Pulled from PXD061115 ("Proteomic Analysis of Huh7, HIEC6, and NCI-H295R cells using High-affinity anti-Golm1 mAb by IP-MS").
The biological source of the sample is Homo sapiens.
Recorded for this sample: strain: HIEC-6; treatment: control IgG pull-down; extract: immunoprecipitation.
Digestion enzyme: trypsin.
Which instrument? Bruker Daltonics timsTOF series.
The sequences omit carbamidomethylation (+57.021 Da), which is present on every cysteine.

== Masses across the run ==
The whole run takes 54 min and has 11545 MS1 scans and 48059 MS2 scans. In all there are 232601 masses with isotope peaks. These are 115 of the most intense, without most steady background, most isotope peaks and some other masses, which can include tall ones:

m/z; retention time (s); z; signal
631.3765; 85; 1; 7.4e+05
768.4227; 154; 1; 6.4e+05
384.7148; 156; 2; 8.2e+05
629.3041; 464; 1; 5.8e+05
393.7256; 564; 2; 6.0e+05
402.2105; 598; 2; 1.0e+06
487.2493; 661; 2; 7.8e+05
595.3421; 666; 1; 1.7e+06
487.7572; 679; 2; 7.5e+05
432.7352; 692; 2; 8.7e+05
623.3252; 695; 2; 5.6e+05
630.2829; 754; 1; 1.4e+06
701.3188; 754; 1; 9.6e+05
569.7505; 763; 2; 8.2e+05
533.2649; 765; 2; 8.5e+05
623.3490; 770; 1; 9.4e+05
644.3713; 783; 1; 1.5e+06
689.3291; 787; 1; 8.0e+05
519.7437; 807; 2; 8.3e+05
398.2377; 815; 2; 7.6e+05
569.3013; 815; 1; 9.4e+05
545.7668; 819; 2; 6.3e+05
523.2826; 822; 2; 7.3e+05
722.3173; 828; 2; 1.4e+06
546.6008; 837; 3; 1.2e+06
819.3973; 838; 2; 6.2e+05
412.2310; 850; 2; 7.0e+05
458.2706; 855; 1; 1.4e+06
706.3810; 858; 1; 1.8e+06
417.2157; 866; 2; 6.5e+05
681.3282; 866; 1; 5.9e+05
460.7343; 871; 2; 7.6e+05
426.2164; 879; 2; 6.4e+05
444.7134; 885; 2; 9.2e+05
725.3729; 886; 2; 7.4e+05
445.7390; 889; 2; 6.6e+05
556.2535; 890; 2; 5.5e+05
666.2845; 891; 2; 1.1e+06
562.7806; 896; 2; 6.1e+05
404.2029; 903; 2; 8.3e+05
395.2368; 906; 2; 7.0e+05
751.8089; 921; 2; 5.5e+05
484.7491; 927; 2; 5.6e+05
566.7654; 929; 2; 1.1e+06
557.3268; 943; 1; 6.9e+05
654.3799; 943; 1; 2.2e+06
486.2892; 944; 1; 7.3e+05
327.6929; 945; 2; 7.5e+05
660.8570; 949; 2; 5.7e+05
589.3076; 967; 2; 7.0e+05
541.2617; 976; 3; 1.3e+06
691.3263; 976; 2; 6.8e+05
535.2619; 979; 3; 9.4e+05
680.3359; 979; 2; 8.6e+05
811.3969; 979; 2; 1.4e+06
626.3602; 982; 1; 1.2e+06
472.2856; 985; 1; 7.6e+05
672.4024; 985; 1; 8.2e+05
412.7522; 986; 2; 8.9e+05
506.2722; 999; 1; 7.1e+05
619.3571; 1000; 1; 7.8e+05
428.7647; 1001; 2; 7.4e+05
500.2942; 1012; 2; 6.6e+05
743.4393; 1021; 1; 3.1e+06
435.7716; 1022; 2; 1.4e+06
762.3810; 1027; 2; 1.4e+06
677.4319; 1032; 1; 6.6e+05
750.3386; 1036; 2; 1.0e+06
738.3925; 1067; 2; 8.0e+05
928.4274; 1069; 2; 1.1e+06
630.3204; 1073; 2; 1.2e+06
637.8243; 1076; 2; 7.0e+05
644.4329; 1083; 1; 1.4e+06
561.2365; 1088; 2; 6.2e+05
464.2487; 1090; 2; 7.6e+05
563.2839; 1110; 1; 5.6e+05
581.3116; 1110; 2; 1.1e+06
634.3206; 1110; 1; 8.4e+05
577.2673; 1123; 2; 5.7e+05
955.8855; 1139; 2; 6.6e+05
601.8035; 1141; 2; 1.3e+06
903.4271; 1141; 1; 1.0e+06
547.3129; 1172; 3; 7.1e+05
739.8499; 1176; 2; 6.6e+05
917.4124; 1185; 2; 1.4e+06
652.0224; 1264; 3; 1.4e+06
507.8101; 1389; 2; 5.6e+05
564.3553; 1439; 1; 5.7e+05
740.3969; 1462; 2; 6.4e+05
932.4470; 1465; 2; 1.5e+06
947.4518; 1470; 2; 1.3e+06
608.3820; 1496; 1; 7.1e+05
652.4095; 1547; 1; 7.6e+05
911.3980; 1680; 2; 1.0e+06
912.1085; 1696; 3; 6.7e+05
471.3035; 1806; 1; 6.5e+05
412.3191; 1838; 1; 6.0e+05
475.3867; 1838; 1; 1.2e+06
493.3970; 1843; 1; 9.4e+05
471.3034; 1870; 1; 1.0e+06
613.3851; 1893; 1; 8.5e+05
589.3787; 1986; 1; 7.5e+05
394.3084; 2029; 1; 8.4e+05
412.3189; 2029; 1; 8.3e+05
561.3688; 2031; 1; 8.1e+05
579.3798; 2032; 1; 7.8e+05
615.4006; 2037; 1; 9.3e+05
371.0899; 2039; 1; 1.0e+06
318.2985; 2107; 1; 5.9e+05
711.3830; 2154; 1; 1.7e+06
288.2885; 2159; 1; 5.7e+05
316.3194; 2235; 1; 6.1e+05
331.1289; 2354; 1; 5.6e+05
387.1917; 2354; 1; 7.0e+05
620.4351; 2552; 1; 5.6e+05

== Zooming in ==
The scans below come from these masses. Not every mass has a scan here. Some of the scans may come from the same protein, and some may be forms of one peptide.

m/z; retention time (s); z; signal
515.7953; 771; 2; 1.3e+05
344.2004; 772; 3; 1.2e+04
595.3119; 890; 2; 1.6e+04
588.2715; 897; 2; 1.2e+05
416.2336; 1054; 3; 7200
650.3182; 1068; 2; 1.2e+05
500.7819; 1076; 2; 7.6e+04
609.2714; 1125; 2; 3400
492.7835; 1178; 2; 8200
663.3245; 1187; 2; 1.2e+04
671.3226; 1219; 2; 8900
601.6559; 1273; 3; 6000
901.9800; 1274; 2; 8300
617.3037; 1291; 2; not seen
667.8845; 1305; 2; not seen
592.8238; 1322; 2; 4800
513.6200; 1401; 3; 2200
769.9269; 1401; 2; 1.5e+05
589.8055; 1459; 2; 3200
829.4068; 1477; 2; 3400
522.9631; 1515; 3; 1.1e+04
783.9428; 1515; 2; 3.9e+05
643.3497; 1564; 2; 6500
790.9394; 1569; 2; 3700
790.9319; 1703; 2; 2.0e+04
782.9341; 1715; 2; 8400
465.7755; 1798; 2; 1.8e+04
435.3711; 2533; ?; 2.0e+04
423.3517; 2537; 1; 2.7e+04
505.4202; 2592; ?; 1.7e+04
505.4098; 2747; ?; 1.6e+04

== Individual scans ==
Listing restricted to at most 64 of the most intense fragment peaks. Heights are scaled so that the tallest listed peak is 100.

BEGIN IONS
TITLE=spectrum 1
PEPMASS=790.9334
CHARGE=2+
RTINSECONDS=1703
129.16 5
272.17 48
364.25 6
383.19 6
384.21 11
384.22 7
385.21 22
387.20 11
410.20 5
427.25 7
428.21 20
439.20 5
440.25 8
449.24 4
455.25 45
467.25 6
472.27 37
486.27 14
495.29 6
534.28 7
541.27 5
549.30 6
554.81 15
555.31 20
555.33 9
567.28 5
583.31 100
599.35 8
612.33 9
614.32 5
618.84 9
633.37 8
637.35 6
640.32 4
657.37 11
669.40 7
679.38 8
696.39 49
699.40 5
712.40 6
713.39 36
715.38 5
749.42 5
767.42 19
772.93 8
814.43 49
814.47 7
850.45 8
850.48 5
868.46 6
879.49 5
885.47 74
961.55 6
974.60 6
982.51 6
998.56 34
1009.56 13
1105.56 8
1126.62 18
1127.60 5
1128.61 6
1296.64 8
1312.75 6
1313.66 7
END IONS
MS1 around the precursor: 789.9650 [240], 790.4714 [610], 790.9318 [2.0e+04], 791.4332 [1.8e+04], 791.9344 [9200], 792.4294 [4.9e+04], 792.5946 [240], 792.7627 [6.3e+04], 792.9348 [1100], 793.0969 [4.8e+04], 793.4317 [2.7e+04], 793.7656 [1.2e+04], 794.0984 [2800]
Annotation:
- 272.17: y2
- 384.21: b3
- 384.22: int(AQLA)
- 387.20: y3
- 427.25: a4
- 428.21: int(LDAQ)
- 455.25: b4
- 486.27: y4
- 554.81: y11-H2O++
- 555.31: a5
- 583.31: b5
- 599.35: y5
- 696.39: b6
- 713.39: y7
- 749.42: b7-H2O
- 767.42: b7
- 814.43: y8
- 850.45: b8-H2O
- 868.46: b8
- 885.47: y9
- 982.51: b10
- 998.56: y10
- 1126.62: y11
Plausible peptides:
#1 [Acetyl]-LLDAQLATGGIVDPR - 90%

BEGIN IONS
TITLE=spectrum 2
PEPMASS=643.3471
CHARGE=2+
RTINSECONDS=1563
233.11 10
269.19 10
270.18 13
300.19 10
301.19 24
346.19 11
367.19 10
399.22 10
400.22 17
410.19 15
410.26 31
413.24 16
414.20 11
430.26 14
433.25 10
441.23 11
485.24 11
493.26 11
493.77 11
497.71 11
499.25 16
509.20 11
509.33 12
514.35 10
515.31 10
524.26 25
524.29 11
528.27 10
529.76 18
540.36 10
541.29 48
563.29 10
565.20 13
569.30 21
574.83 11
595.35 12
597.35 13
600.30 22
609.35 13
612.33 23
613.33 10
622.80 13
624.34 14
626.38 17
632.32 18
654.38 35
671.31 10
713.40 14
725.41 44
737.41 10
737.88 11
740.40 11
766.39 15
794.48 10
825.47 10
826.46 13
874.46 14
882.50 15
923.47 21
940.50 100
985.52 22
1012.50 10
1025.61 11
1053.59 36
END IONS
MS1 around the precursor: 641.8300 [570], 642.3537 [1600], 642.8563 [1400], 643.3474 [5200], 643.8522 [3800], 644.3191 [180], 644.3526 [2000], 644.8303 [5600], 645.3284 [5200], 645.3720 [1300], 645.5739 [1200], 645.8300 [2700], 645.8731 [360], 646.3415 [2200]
Annotation:
- 233.11: y2
- 270.18: int(GIV)
- 346.19: y3
- 413.24: b4
- 524.26: b5-NH3
- 541.29: b5
- 626.38: a6
- 632.32: y7
- 654.38: b6
- 725.41: b7
- 826.46: b8
- 923.47: b10-NH3
- 940.50: b10
- 1053.59: b11
Plausible peptides:
#1 LLDAQLATGGIVD - 99%

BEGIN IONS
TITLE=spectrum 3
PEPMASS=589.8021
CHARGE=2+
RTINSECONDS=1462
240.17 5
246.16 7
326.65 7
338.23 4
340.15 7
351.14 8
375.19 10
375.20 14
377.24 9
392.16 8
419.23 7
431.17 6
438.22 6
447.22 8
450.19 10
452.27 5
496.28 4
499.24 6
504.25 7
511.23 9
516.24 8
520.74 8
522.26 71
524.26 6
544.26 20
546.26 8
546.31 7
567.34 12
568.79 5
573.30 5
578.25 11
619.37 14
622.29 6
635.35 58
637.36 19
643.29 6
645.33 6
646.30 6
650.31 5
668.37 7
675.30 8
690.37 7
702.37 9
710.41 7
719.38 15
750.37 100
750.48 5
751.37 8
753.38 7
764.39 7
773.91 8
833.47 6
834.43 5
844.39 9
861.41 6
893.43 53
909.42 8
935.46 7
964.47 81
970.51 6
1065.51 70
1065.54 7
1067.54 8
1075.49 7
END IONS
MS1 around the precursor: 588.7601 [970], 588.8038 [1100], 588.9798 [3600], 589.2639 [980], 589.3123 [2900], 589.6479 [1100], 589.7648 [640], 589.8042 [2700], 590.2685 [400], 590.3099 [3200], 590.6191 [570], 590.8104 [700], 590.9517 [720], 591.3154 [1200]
Annotation:
- 246.16: y2
- 375.20: y3
- 431.17: int(TAE[Methyl]D)
- 438.22: y7-H2O++
- 447.22: y7++
- 504.25: y4-H2O
- 522.26: y4
- 524.26: y9-H2O++
- 544.26: b5
- 635.35: y5
- 750.37: y6
- 893.43: y7
- 964.47: y8
- 1065.51: y9
Plausible peptides:
#1 LTAE[Methyl]DLFEAR - 85%
#2 LTAED[Methyl]LFEAR - 5%
The peaks do not settle the modification site.

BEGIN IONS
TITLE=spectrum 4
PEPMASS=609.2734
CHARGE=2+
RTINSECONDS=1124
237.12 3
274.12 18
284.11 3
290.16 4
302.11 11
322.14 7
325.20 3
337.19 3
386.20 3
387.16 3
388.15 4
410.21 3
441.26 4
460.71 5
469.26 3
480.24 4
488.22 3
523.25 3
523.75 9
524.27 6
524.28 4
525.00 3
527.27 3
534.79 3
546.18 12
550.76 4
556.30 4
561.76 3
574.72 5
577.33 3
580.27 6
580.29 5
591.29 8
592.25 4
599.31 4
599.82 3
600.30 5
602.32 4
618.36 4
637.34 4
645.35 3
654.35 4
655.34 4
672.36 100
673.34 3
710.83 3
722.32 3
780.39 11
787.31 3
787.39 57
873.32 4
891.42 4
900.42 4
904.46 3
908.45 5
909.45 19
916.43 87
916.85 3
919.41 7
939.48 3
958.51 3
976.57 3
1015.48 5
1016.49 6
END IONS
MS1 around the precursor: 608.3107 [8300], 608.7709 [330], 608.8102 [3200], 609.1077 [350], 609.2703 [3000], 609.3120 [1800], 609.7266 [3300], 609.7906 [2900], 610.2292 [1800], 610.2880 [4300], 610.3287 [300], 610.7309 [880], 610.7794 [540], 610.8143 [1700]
Annotation:
- 274.12: a2
- 302.11: b2
- 546.18: b4
- 654.35: y6-H2O
- 655.34: y6-NH3
- 672.36: y6
- 787.39: y7
- 873.32: b7
- 916.43: y8
Plausible peptides:
#1 [Acetyl]-CVEDPETGLR - 40%

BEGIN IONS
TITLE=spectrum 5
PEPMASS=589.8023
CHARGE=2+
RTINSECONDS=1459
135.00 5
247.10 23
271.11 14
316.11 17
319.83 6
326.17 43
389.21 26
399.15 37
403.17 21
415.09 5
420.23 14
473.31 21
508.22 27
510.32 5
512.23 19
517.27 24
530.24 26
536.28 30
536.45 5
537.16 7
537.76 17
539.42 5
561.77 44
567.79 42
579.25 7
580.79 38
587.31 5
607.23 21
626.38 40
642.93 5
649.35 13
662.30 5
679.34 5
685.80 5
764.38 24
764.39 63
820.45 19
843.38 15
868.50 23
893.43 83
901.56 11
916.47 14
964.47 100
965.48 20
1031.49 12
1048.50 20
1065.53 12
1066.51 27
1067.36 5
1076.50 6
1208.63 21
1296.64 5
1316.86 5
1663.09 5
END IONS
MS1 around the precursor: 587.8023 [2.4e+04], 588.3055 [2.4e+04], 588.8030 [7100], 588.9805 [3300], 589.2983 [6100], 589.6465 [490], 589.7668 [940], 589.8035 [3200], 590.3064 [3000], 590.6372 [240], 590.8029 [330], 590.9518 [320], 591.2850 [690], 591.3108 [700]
The same precursor as scan 3 and at about the same time. A modification may sit on another residue here, which would move the fragments between the two sites. The peaks in common include scan 3's y7, y8 and y9.
Annotation:
- 316.11: int(AED)
- 389.21: y3
- 512.23: b5-H2O
- 530.24: b5
- 536.28: y4
- 580.79: p-H2O++
- 649.35: y5
- 764.39: y6
- 893.43: y7
- 964.47: y8
- 1048.50: y9-NH3
- 1065.53: y9
Plausible peptides:
#1 LTAEDLFE[Methyl]AR - 80%
#2 LTAEDLFEAR[Methyl] - 5%
The peaks do not settle the modification site.

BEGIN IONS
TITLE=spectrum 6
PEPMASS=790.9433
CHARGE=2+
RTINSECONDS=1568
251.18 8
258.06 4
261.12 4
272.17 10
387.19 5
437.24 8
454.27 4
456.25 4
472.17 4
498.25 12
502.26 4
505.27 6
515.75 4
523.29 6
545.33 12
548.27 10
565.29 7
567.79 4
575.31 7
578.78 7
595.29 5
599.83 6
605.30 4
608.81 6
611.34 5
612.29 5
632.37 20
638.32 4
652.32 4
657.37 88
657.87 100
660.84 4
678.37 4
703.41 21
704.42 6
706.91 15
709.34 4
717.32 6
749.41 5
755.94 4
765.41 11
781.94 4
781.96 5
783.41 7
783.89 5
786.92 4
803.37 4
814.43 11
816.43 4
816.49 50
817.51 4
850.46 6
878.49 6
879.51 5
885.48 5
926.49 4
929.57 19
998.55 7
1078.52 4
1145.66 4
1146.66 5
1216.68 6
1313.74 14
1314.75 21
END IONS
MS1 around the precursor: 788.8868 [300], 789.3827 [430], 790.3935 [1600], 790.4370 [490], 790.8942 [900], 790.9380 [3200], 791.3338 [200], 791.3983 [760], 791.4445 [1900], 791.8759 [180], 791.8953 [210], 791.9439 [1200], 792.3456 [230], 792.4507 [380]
Annotation:
- 498.25: int(PASEL)
- 505.27: b6-H2O
- 523.29: b6
- 545.33: y5
- 599.83: y12-H2O++
- 632.37: y6
- 652.32: b7
- 657.37: y13++
- 657.87: y13++ M+1
- 703.41: y7
- 706.91: y14++
- 765.41: b8
- 781.94: p-H2O++
- 816.49: y8
- 878.49: b9
- 929.57: y9
- 1145.66: y11
- 1146.66: y11 M+1
- 1216.68: y12
- 1313.74: y13
- 1314.75: y13 M+1
Plausible peptides:
#1 APVPASELLASGVLSR[Methyl] - 85%

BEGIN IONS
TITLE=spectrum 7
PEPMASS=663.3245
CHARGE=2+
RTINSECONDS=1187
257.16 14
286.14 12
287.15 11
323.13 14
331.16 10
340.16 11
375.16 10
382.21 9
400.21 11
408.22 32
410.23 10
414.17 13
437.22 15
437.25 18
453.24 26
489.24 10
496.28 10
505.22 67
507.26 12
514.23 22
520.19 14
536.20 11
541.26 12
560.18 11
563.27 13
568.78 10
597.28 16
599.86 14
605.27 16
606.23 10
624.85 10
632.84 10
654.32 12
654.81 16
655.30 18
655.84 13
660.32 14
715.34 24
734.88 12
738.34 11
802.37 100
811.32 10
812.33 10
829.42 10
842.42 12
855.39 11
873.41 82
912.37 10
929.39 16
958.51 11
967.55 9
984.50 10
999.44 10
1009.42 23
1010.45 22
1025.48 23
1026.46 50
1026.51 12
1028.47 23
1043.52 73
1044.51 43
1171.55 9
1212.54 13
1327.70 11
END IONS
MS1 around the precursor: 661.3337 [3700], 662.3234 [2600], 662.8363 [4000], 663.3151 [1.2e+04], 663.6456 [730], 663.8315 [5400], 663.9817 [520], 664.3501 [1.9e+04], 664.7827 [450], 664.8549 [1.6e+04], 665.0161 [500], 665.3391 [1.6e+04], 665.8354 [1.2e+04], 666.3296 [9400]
Annotation:
- 257.16: y2-NH3
- 323.13: b3-NH3
- 340.16: b3
- 437.25: y3
- 453.24: b4
- 507.26: b5-NH3
- 654.32: p-H2O++
- 654.81: p-NH3++
- 715.34: y5
- 802.37: y6
- 855.39: y7-H2O
- 873.41: y7
- 1043.52: y9
- 1171.55: y10
Plausible peptides:
#1 [Delta:H(2)C(2)]-QQGLASYDYVR - 85%

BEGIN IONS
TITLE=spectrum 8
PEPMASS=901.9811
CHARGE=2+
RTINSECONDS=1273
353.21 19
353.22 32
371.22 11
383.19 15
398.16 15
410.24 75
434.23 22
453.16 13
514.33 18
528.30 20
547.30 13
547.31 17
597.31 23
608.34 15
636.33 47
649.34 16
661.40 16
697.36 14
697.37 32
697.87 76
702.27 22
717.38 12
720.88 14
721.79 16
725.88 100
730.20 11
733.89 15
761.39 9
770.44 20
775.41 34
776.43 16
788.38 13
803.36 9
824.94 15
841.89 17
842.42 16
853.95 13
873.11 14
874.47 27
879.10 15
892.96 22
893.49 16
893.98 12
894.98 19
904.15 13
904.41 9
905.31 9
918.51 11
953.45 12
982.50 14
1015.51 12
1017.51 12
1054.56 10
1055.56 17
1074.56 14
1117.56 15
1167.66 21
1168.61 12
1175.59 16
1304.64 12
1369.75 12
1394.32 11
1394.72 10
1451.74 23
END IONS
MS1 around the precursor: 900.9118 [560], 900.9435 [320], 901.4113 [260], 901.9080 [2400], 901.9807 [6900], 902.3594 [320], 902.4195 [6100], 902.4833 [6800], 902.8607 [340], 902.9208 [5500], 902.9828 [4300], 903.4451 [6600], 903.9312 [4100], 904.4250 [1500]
Annotation:
- 353.22: b4
- 383.19: int(VGPE)
- 410.24: b5
- 434.23: y4
- 547.31: y5
- 608.34: a7
- 636.33: b7
- 697.37: y12++
- 717.38: y13-NH3++
- 725.88: y13++
- 770.44: y7-H2O
- 775.41: y14++
- 824.94: y15++
- 1015.51: b10
- 1054.56: y9
- 1369.75: b13
Plausible peptides:
#1 [Delta:H(2)C(2)]-AGVVGPELHEQLLSAEK - 90%

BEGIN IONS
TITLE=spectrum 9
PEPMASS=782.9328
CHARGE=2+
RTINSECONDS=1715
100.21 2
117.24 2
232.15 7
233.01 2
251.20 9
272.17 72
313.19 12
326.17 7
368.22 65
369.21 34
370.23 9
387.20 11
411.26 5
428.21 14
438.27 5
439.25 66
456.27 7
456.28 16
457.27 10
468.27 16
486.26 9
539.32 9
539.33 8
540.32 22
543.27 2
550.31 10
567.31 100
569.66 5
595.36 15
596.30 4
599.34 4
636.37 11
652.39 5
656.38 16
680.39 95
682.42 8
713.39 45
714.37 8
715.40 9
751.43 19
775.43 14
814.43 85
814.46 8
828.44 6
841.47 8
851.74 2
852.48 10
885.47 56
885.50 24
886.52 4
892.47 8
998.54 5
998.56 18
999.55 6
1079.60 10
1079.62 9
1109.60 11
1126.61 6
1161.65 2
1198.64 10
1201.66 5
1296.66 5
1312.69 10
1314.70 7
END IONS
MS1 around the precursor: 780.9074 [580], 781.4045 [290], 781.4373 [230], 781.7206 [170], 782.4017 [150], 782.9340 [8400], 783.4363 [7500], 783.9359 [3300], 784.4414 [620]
Compared with scan 1, the neutral mass is about 16.00 Da lighter. Recurring here: scan 1's y2, y3, y4, y7, y8, y9, y10 and y11. Moved by the same mass: scan 1's b3 to 368.22, b4 to 439.25, b5 to 567.31, b6 to 680.39, b7 to 751.43.
Annotation:
- 272.17: y2
- 313.19: int(AQL)
- 368.22: b3
- 387.20: y3
- 428.21: int(LDAQ)
- 439.25: b4
- 486.26: y4
- 539.32: a5
- 567.31: b5
- 599.34: y12++
- 656.38: y6
- 680.39: b6
- 713.39: y7
- 751.43: b7
- 814.43: y8
- 852.48: b8
- 885.47: y9
- 892.47: b9-NH3
- 998.56: y10
- 1079.60: b11
- 1109.60: y11-NH3
- 1126.61: y11
- 1161.65: b12-NH3
- 1312.69: y13
Plausible peptides:
#1 [Delta:H(2)C(2)]-LLDAQLATGGIVDPR - 90%

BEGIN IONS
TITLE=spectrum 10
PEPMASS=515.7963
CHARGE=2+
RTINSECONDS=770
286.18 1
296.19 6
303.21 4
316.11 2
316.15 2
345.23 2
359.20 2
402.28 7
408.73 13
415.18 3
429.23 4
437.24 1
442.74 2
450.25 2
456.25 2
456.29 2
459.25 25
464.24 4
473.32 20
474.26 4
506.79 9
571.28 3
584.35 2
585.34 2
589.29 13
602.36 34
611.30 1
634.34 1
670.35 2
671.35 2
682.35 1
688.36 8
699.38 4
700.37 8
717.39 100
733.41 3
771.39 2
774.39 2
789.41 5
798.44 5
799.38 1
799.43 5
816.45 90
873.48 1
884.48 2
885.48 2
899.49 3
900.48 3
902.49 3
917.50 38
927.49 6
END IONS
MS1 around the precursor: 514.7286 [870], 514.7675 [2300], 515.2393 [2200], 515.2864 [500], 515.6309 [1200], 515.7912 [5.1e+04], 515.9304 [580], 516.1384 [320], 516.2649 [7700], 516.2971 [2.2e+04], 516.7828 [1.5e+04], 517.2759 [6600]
Annotation:
- 286.18: y2-NH3
- 296.19: b3-H2O
- 303.21: y2
- 316.11: int(DEA)
- 316.15: int(TVD)
- 359.20: y6++
- 402.28: y3
- 408.73: y7++
- 415.18: int(VDEA)
- 429.23: b4
- 442.74: b8++
- 450.25: y8-H2O++
- 456.25: int(EAVR)
- 456.29: y4-NH3
- 459.25: y8++
- 473.32: y4
- 506.79: p-H2O++
- 584.35: y5-H2O
- 585.34: y5-NH3
- 602.36: y5
- 611.30: b6-H2O
- 699.38: y6-H2O
- 717.39: y6
- 798.44: y7-H2O
- 799.43: y7-NH3
- 816.45: y7
- 884.48: b8
- 885.48: b8 M+1
- 899.49: y8-H2O
- 900.48: y8-NH3
- 917.50: y8
Plausible peptides:
#1 LTVDEAVRK - 99%

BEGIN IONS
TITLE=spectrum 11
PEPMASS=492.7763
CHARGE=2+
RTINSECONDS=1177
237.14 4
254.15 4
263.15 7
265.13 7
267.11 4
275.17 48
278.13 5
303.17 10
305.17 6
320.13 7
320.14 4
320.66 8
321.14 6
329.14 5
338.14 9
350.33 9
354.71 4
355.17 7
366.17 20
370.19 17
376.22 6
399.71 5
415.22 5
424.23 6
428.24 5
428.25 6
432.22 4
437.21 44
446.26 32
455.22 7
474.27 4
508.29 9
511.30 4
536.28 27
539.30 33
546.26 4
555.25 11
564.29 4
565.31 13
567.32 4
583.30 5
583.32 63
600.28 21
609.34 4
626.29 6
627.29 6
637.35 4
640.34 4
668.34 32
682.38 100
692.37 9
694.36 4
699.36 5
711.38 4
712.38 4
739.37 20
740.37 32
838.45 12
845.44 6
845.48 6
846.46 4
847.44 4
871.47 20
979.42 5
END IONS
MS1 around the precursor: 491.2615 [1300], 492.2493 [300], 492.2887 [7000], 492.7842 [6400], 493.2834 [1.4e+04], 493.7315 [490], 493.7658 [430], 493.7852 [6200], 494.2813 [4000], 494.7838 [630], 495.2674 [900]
Annotation:
- 275.17: a2
- 303.17: b2
- 320.14: int(HEA-H2O)
- 338.14: int(HEA)
- 366.17: int(VHE)
- 370.19: b6++
- 428.25: y4-H2O
- 437.21: int(VHEA)
- 446.26: y4
- 511.30: a4
- 539.30: b4
- 565.31: y5-H2O
- 583.32: y5
- 640.34: a5
- 668.34: b5
- 682.38: y6
- 711.38: a6
- 739.37: b6
- 838.45: b7
- 845.44: y7
Plausible peptides:
#1 [Delta:H(2)C(2)]-LYVHEAVK - 70%

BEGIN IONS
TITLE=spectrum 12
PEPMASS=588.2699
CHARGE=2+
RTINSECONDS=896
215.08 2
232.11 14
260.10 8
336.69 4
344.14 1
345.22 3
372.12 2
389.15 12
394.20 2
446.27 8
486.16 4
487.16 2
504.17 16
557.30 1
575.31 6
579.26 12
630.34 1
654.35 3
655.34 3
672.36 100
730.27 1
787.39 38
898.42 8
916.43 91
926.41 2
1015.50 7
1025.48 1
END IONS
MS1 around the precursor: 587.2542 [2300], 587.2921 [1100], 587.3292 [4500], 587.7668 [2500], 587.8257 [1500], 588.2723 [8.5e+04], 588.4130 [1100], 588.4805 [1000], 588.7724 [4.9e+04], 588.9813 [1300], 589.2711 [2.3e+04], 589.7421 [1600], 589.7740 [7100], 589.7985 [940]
Annotation:
- 232.11: a2
- 260.10: b2
- 336.69: y6++
- 344.14: int(VED)
- 345.22: y3
- 389.15: b3
- 394.20: y7++
- 446.27: y4
- 486.16: b4-H2O
- 504.17: b4
- 557.30: y5-H2O
- 575.31: y5
- 579.26: p-H2O++
- 654.35: y6-H2O
- 655.34: y6-NH3
- 672.36: y6
- 730.27: b6
- 787.39: y7
- 898.42: y8-H2O
- 916.43: y8
- 1015.50: y9
Plausible peptides:
#1 CVEDPETGLR - 99%

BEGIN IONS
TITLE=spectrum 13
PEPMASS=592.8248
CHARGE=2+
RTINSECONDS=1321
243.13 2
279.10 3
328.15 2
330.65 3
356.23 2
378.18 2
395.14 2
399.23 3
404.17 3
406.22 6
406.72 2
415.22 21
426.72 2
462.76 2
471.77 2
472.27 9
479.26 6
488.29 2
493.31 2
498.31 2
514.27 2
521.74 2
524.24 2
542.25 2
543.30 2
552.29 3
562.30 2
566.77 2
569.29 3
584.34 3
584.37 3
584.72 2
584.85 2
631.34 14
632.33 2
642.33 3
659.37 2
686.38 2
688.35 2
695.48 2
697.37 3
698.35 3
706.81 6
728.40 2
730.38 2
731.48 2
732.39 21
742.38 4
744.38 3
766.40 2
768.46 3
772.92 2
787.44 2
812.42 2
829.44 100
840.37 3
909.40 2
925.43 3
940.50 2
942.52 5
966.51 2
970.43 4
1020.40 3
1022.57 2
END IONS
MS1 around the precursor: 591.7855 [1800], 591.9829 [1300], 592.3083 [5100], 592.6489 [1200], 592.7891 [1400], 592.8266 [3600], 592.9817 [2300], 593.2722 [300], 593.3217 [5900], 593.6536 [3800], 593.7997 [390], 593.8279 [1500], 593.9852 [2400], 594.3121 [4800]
Annotation:
- 243.13: b2
- 406.22: y7-H2O++
- 415.22: y7++
- 462.76: y8-H2O++
- 471.77: y8++
- 488.29: y4
- 542.25: int(PTE[Methyl]EA)
- 631.34: y5
- 697.37: b6
- 732.39: y6
- 812.42: y7-NH3
- 829.44: y7
- 942.52: y8
Plausible peptides:
#1 ELIPTE[Methyl]EALR - 85%

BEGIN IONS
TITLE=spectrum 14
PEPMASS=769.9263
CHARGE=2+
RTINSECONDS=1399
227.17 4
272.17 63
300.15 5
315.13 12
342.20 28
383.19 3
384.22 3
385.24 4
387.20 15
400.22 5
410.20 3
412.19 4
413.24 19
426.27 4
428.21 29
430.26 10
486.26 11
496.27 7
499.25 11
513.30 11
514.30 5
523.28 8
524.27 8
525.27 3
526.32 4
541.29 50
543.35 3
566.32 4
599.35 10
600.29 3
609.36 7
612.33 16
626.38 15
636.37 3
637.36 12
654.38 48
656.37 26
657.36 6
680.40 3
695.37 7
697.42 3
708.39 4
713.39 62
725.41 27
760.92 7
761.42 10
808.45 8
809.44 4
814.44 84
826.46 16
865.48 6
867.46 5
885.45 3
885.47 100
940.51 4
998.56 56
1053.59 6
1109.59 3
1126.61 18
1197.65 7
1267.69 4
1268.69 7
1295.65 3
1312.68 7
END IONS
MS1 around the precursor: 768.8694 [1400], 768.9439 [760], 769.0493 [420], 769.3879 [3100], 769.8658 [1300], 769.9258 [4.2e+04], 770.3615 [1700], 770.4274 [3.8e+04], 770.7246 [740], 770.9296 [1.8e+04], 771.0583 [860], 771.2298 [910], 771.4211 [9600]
Relative to scan 9, this peptide measures about 26.01 Da lighter. Shared peaks include scan 9's y4, y6, y7, y8, y9, y10, y11 and y13. Moved by the same mass: that scan's b3 to 342.20, b4 to 413.24, b5 to 541.29, b6 to 654.38, b7 to 725.41.
Annotation:
- 227.17: b2
- 272.17: y2
- 300.15: int(LDA)
- 315.13: int(DAQ)
- 342.20: b3
- 384.22: int(AQLA)
- 385.24: a4
- 387.20: y3
- 413.24: b4
- 428.21: int(LDAQ)
- 486.26: y4
- 513.30: a5
- 523.28: b5-H2O
- 524.27: b5-NH3
- 541.29: b5
- 599.35: y5
- 626.38: a6
- 636.37: b6-H2O
- 637.36: b6-NH3
- 654.38: b6
- 656.37: y6
- 708.39: b7-NH3
- 713.39: y7
- 725.41: b7
- 760.92: p-H2O++
- 761.42: p-NH3++
- 808.45: b8-H2O
- 814.44: y8
- 826.46: b8
- 865.48: b9-H2O
- 867.46: y9-H2O
- 885.47: y9
- 940.51: b10
- 998.56: y10
- 1053.59: b11
- 1109.59: y11-NH3
- 1126.61: y11
- 1197.65: y12
- 1267.69: b13
- 1295.65: y13-NH3
- 1312.68: y13
Plausible peptides:
#1 LLDAQLATGGIVDPR - 99%

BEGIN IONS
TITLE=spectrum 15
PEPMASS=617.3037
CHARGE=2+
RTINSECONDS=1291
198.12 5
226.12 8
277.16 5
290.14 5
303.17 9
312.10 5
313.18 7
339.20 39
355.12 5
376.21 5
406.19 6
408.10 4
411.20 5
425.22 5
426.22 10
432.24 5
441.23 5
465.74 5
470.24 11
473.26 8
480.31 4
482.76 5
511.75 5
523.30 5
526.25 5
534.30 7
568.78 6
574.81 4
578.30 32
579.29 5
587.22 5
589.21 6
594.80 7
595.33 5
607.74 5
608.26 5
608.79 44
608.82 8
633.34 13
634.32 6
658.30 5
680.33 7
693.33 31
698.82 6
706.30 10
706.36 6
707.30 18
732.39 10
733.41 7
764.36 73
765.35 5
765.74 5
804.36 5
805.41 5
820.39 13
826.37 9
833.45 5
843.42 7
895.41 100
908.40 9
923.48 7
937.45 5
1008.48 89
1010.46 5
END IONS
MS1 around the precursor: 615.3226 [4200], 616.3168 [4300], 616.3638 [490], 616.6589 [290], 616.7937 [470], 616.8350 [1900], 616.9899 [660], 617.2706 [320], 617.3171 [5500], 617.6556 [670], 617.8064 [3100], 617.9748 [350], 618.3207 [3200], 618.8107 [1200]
Annotation:
- 198.12: a2
- 226.12: b2
- 303.17: y3
- 339.20: b3
- 470.24: b4
- 568.78: y10++
- 578.30: y5
- 608.79: p-NH3++
- 693.33: y6
- 764.36: y7
- 895.41: y8
- 1008.48: y9
Plausible peptides:
#1 [Delta:H(2)C(2)]-AQLMADFQAGR - 85%

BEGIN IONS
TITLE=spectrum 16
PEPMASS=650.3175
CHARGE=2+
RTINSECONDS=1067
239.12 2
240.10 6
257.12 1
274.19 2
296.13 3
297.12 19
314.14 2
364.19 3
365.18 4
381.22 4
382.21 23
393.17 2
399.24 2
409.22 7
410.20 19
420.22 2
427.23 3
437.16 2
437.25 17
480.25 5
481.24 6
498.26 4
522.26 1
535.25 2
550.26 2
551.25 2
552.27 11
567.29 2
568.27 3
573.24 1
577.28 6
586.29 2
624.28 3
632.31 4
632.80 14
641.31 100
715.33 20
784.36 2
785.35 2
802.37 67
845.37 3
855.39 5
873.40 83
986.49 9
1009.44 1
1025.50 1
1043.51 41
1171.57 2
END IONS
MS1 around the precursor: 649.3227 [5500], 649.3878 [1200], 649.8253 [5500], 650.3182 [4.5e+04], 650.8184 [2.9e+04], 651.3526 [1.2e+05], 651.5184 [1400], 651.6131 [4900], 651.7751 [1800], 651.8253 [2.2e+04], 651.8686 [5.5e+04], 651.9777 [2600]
Relative to scan 7, this peptide measures about 26.01 Da lighter. Shared peaks include scan 7's y3, y5, y6, y7, y9 and y10. Shifted by that mass: scan 7's b3 to 314.14, b4 to 427.23.
Annotation:
- 240.10: b2-NH3
- 257.12: b2
- 274.19: y2
- 296.13: b3-H2O
- 297.12: b3-NH3
- 314.14: b3
- 393.17: y6-NH3++
- 409.22: b4-H2O
- 410.20: b4-NH3
- 420.22: y3-NH3
- 427.23: b4
- 437.16: int(ASYD)
- 437.25: y3
- 480.25: b5-H2O
- 481.24: b5-NH3
- 498.26: b5
- 522.26: y9++
- 535.25: y4-NH3
- 552.27: y4
- 567.29: b6-H2O
- 568.27: b6-NH3
- 577.28: y10-H2O++
- 586.29: y10++
- 641.31: p-H2O++
- 715.33: y5
- 784.36: y6-H2O
- 802.37: y6
- 845.37: b8-H2O
- 855.39: y7-H2O
- 873.40: y7
- 986.49: y8
- 1025.50: y9-H2O
- 1043.51: y9
- 1171.57: y10
Plausible peptides:
#1 QQGLASYDYVR - 99%

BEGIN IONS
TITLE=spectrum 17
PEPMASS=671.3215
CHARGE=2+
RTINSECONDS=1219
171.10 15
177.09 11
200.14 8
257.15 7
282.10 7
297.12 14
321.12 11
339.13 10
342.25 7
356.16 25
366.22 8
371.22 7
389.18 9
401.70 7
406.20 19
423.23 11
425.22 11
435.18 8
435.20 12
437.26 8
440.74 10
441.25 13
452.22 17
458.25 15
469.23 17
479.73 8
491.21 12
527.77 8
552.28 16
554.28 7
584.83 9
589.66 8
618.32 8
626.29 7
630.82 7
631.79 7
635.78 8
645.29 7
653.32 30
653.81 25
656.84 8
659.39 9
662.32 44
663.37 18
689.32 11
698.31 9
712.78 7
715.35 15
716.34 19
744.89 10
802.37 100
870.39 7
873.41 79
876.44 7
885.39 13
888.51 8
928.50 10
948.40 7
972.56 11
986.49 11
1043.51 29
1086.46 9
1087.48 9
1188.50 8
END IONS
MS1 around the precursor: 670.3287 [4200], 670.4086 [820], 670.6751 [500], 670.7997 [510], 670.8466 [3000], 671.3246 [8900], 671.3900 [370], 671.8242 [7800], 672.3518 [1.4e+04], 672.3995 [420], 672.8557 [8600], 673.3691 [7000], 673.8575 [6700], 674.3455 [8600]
Compared with scan 16, this peptide measures about 42.01 Da heavier. Recurring here: that scan's y3, y4, y5, y6, y7, y8 and y9. Shifted by that mass: that scan's b3 to 356.16, b4 to 469.23.
Annotation:
- 282.10: b2-NH3
- 339.13: b3-NH3
- 356.16: b3
- 437.26: y3
- 441.25: a4
- 452.22: b4-NH3
- 469.23: b4
- 552.28: y4
- 662.32: p-H2O++
- 698.31: y5-NH3
- 715.35: y5
- 802.37: y6
- 873.41: y7
- 986.49: y8
- 1043.51: y9
Plausible peptides:
#1 [Acetyl]-QQGLASYDYVR - 85%

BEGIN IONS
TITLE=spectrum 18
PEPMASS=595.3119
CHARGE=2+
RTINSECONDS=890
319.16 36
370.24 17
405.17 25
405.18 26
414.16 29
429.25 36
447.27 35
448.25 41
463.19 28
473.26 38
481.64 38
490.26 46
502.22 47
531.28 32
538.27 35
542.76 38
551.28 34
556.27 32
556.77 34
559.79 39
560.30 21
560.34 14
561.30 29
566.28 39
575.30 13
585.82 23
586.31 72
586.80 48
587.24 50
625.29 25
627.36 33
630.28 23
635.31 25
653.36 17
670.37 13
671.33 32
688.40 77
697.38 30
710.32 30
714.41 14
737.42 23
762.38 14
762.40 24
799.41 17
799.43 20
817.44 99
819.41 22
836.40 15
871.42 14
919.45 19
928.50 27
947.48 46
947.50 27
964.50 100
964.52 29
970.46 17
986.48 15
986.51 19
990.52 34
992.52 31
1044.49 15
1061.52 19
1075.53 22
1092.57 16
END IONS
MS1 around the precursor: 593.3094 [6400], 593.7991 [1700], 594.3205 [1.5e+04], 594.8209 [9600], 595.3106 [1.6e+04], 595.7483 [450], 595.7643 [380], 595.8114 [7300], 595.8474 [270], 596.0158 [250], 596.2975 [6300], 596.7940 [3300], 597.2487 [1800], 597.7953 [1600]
Annotation:
- 319.16: y3
- 370.24: int(QLK)
- 405.17: int(QFE)
- 429.25: y4-H2O
- 502.22: b4
- 538.27: y9-NH3++
- 560.34: y5
- 586.31: p-H2O++
- 586.80: p-NH3++
- 630.28: b5
- 670.37: y6-H2O
- 688.40: y6
- 799.43: y7-H2O
- 817.44: y7
- 947.48: y8-NH3
- 964.50: y8
- 986.48: b8
- 1075.53: y9-NH3
- 1092.57: y9
Plausible peptides:
#1 [Delta:H(2)C(2)]-AQFEQLKDGK - 90%

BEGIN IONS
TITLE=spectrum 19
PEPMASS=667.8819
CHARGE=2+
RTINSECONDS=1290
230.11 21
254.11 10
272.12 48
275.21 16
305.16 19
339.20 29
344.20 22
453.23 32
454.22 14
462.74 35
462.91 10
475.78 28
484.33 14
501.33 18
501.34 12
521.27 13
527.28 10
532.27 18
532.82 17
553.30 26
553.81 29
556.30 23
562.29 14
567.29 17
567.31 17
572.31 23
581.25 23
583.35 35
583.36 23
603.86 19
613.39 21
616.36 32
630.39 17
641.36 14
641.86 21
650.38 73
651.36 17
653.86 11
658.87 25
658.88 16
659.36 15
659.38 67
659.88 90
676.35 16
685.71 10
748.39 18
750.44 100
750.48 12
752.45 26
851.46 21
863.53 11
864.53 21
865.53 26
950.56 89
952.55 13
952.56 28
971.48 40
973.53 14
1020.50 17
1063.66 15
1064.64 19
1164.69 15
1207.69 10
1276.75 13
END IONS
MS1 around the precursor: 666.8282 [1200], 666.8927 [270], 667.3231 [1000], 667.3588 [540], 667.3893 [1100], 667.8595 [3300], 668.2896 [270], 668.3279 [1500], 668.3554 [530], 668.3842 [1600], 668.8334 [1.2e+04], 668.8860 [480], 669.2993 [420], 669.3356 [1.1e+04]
Annotation:
- 254.11: b2-H2O
- 272.12: b2
- 275.21: y2
- 475.78: y8++
- 567.31: b5-H2O
- 658.88: p-H2O++
- 659.38: p-NH3++
- 659.88: p-NH3++ M+1
- 748.39: b6
- 750.44: y6
- 863.53: y7
- 950.56: y8
- 1063.66: y9
- 1164.69: y10
Plausible peptides:
#1 [Acetyl]-QTLSIYQALKK - 85%

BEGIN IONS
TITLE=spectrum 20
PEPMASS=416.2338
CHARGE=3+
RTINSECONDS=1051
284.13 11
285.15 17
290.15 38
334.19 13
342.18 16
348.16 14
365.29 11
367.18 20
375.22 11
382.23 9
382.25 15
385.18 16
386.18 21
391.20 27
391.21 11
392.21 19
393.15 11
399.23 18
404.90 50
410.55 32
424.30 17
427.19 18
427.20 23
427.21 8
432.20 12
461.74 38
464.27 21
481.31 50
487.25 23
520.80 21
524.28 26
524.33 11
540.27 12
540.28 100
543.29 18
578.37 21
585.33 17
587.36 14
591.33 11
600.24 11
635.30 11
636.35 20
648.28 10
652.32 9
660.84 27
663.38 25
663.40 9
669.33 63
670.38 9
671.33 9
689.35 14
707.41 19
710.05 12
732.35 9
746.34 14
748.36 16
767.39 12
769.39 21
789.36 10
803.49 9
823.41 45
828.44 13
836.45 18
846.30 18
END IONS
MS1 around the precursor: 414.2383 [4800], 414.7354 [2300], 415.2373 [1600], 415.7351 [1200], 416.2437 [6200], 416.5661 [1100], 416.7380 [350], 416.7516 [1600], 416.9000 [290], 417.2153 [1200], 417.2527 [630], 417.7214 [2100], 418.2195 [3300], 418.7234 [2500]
Annotation:
- 290.15: y2
- 410.55: p-NH3+++
- 427.21: y3
- 461.74: y8++
- 481.31: b5
- 540.28: y4
- 578.37: b6
- 669.33: y5
- 707.41: b7
- 748.36: y6-H2O
- 823.41: y7
Plausible peptides:
#1 [Delta:H(2)C(2)]-KGLVGPELHDR - 70%

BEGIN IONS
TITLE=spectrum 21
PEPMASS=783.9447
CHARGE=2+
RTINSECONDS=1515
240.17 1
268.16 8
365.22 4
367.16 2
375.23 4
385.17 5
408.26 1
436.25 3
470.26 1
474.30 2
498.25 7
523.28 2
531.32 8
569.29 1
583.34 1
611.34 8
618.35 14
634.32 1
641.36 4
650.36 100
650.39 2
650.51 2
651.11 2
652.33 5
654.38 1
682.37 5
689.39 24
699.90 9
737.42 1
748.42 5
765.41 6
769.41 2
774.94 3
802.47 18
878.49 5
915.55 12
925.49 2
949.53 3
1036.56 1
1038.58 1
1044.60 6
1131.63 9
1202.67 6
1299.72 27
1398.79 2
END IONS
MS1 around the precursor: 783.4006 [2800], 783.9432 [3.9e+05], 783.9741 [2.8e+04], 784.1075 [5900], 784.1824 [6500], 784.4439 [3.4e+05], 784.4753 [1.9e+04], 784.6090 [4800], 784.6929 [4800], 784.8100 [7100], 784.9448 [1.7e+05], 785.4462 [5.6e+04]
Against scan 6, the neutral mass is about 14.00 Da lighter. Recurring here: that scan's b6, b7, b8 and b9. Shifted by that mass, divided by the ion's charge: that scan's y9 to 915.55, y12 to 1202.67, y13 to 1299.72, y13++ to 650.36, y14++ to 699.90.
Annotation:
- 240.17: a3
- 268.16: b3
- 365.22: b4
- 375.23: y3
- 385.17: int(PASE)
- 408.26: a5
- 436.25: b5
- 474.30: y4
- 498.25: int(PASEL)
- 523.28: b6
- 531.32: y5
- 611.34: int(PASELL)
- 618.35: y6
- 634.32: b7-H2O
- 641.36: y13-H2O++
- 650.36: y13++
- 652.33: b7
- 689.39: y7
- 699.90: y14++
- 737.42: a8
- 748.42: y15++
- 765.41: b8
- 774.94: p-H2O++
- 802.47: y8
- 878.49: b9
- 915.55: y9
- 949.53: b10
- 1036.56: b11
- 1044.60: y10
- 1131.63: y11
- 1202.67: y12
- 1299.72: y13
- 1398.79: y14
Plausible peptides:
#1 APVPASELLASGVLSR - 99%

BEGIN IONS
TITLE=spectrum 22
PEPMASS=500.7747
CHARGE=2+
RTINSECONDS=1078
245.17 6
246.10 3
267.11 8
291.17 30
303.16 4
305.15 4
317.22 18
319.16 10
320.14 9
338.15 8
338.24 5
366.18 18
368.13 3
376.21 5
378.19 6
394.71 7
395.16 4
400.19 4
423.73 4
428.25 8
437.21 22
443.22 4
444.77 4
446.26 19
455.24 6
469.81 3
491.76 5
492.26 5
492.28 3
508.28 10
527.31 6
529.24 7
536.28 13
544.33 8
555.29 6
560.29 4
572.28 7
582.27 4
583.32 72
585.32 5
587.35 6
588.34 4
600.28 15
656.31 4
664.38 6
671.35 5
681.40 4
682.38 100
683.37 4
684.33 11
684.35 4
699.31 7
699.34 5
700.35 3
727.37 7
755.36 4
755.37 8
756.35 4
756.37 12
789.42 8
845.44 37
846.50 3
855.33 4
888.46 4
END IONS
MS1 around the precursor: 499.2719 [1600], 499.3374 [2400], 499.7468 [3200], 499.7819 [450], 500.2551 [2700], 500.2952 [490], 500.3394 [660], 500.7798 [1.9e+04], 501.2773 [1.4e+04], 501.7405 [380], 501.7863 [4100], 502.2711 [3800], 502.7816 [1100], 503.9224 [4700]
Annotation:
- 267.11: int(HE)
- 291.17: a2
- 317.22: y3
- 319.16: b2
- 366.18: int(VHE)
- 378.19: b6++
- 400.19: int(YVH)
- 428.25: y4-H2O
- 437.21: int(VHEA)
- 446.26: y4
- 491.76: p-H2O++
- 492.26: p-NH3++
- 555.29: b4
- 583.32: y5
- 664.38: y6-H2O
- 682.38: y6
- 684.33: b5
- 727.37: a6
- 755.37: b6
- 845.44: y7
Plausible peptides:
#1 [Acetyl]-LYVHEAVK - 85%

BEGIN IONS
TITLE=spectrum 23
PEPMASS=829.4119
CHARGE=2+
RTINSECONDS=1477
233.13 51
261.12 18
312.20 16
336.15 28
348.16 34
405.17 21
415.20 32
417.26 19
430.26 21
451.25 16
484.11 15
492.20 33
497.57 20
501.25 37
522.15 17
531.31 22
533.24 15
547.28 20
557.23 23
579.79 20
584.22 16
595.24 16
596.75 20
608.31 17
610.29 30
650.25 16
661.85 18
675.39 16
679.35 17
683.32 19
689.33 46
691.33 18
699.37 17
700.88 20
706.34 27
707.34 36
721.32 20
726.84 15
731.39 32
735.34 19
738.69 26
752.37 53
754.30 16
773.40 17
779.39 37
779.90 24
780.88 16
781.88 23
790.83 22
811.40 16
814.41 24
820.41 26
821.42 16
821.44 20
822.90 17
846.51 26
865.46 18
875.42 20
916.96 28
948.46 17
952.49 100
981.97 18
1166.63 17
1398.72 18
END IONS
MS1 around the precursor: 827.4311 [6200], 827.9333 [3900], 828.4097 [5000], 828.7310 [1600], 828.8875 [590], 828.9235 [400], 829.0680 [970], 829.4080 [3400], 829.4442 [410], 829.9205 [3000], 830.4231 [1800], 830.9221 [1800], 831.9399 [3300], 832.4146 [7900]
Annotation:
- 233.13: a2
- 261.12: b2
- 348.16: b3
- 405.17: b4
- 492.20: b5
- 699.37: y13++
- 706.34: b7
- 735.34: y6-NH3
- 752.37: y6
- 780.88: y14++
- 820.41: p-H2O++
- 865.46: y7
- 952.49: y8
- 1166.63: y10
Plausible peptides:
#1 PYSGSTISLFQAMQK - 99%

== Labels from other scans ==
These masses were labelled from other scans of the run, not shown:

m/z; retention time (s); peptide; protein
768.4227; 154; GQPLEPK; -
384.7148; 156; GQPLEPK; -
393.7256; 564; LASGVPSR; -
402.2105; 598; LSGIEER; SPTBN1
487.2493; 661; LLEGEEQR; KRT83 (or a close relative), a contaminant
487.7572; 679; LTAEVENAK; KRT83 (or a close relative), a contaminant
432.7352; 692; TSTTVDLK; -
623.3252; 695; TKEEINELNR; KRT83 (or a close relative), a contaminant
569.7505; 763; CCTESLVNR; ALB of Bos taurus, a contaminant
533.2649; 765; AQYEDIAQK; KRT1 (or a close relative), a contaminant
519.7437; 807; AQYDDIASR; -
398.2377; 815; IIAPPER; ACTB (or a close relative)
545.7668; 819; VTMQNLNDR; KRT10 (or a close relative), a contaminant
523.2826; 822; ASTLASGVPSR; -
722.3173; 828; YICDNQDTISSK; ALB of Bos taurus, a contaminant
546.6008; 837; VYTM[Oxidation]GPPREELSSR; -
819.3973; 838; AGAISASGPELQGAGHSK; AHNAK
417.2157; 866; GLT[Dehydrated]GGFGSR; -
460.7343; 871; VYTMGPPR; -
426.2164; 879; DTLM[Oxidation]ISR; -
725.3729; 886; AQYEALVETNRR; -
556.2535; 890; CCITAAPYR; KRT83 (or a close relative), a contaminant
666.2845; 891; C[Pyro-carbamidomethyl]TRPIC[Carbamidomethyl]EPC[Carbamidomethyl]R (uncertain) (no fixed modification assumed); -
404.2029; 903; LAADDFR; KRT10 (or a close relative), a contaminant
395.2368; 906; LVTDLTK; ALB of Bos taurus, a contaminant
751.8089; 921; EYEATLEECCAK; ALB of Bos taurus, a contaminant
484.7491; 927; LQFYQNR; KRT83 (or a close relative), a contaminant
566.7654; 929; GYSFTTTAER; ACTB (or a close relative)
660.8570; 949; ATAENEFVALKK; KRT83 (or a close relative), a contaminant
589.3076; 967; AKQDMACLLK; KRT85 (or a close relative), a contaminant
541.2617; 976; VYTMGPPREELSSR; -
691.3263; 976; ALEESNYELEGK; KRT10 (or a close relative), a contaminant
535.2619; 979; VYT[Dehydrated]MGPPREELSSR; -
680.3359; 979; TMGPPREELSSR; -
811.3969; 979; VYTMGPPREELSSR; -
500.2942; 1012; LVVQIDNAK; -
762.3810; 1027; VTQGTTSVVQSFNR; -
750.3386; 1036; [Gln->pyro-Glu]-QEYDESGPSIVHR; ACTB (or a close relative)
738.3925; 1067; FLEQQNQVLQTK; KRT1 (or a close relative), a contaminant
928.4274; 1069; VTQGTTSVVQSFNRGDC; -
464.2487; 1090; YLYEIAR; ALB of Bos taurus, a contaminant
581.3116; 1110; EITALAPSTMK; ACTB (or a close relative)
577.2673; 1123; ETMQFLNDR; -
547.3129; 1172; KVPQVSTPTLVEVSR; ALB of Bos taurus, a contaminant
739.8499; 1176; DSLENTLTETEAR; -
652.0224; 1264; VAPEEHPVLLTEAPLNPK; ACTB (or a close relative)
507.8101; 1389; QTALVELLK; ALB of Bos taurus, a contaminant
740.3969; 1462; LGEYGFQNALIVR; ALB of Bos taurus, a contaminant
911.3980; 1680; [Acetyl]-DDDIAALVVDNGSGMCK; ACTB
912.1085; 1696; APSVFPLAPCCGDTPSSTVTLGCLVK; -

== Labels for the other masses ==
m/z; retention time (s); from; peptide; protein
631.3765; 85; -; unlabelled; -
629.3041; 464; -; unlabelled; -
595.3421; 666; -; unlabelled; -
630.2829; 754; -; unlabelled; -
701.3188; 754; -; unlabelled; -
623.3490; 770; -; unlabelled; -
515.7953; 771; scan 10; LTVDEAVRK; PLEC
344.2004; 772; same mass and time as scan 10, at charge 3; LTVDEAVRK; PLEC
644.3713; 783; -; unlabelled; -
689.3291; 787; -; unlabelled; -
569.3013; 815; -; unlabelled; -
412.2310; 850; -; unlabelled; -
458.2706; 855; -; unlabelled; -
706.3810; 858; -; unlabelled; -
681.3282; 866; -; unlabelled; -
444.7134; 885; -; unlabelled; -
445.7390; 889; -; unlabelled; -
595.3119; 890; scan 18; [Delta:H(2)C(2)]-AQFEQLKDGK; PLEC
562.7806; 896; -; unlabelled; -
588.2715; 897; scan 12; CVEDPETGLR; PLEC
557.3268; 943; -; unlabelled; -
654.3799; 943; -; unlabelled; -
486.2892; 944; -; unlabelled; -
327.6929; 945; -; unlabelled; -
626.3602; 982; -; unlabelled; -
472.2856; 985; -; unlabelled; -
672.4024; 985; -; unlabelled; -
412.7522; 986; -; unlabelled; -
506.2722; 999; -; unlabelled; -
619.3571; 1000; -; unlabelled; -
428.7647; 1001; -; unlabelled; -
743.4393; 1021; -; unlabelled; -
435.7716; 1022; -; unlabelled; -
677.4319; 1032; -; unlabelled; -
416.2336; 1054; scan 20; [Delta:H(2)C(2)]-KGLVGPELHDR (uncertain); PLEC, if the peptide is right
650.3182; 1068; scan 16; QQGLASYDYVR; PLEC
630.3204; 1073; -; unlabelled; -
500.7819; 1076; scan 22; [Acetyl]-LYVHEAVK; PLEC
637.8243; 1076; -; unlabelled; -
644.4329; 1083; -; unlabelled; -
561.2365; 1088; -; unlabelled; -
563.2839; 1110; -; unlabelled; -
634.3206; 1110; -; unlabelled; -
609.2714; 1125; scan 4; [Acetyl]-CVEDPETGLR (only a guess); PLEC, if the peptide is right
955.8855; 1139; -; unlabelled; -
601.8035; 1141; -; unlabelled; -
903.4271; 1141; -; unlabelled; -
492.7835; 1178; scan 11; [Delta:H(2)C(2)]-LYVHEAVK (uncertain); PLEC, if the peptide is right
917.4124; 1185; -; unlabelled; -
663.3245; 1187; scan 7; [Delta:H(2)C(2)]-QQGLASYDYVR; PLEC
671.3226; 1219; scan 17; [Acetyl]-QQGLASYDYVR; PLEC
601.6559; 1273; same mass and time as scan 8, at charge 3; [Delta:H(2)C(2)]-AGVVGPELHEQLLSAEK; PLEC
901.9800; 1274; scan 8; [Delta:H(2)C(2)]-AGVVGPELHEQLLSAEK; PLEC
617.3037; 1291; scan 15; [Delta:H(2)C(2)]-AQLMADFQAGR; PLEC
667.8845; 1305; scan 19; [Acetyl]-QTLSIYQALKK; PLEC
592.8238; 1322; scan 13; ELIPTE[Methyl]EALR; PLEC
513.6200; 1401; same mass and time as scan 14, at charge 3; LLDAQLATGGIVDPR; PLEC
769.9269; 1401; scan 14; LLDAQLATGGIVDPR; PLEC
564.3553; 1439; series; likely a PEG-type polymer or detergent, one of a series 44.026 Da apart in neutral mass; -
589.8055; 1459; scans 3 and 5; LTAE[Methyl]DLFEAR (site uncertain); PLEC
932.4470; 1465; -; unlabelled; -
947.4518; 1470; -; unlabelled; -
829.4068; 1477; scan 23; PYSGSTISLFQAMQK; PLEC
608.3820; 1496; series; likely a PEG-type polymer or detergent, one of a series 44.026 Da apart in neutral mass; -
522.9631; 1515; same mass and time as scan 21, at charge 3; APVPASELLASGVLSR; PLEC
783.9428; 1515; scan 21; APVPASELLASGVLSR; PLEC
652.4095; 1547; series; likely a PEG-type polymer or detergent, one of a series 44.026 Da apart in neutral mass; -
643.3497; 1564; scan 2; LLDAQLATGGIVD; PLEC
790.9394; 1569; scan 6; APVPASELLASGVLSR[Methyl]; PLEC
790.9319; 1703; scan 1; [Acetyl]-LLDAQLATGGIVDPR; PLEC
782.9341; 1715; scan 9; [Delta:H(2)C(2)]-LLDAQLATGGIVDPR; PLEC
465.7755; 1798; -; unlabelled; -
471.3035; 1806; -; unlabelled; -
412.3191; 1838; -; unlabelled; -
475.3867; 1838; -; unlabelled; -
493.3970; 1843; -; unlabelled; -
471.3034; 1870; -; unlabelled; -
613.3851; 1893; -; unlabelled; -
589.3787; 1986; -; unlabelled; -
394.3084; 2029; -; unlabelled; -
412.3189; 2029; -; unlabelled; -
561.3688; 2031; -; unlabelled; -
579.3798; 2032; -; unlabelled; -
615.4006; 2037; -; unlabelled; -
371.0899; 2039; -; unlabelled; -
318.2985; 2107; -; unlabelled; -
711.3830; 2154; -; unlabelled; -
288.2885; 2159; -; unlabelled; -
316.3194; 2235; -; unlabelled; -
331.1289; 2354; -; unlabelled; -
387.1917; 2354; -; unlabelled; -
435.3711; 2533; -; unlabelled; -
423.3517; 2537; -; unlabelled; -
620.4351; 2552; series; likely a PEG-type polymer or detergent, one of a series 44.026 Da apart in neutral mass; -
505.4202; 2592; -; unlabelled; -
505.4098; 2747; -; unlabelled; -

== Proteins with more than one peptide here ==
- Scans 1, 2, 3, 5, 6, 7, 8, 9, 10, 12, 13, 14, 15, 16, 17, 18, 19, 21, 22 and 23: 14 peptides of Plectin (PLEC, Q15149). These scans cover residues 3447-3472, 3544-3568, 3576-3590, 3667-3676, 3739-3749, 3771-3781, 3784-3793, 3839-3849, 3879-3887 and 3926-3950 of its 4684 residues. Scans 4, 11 and 20 may belong here too.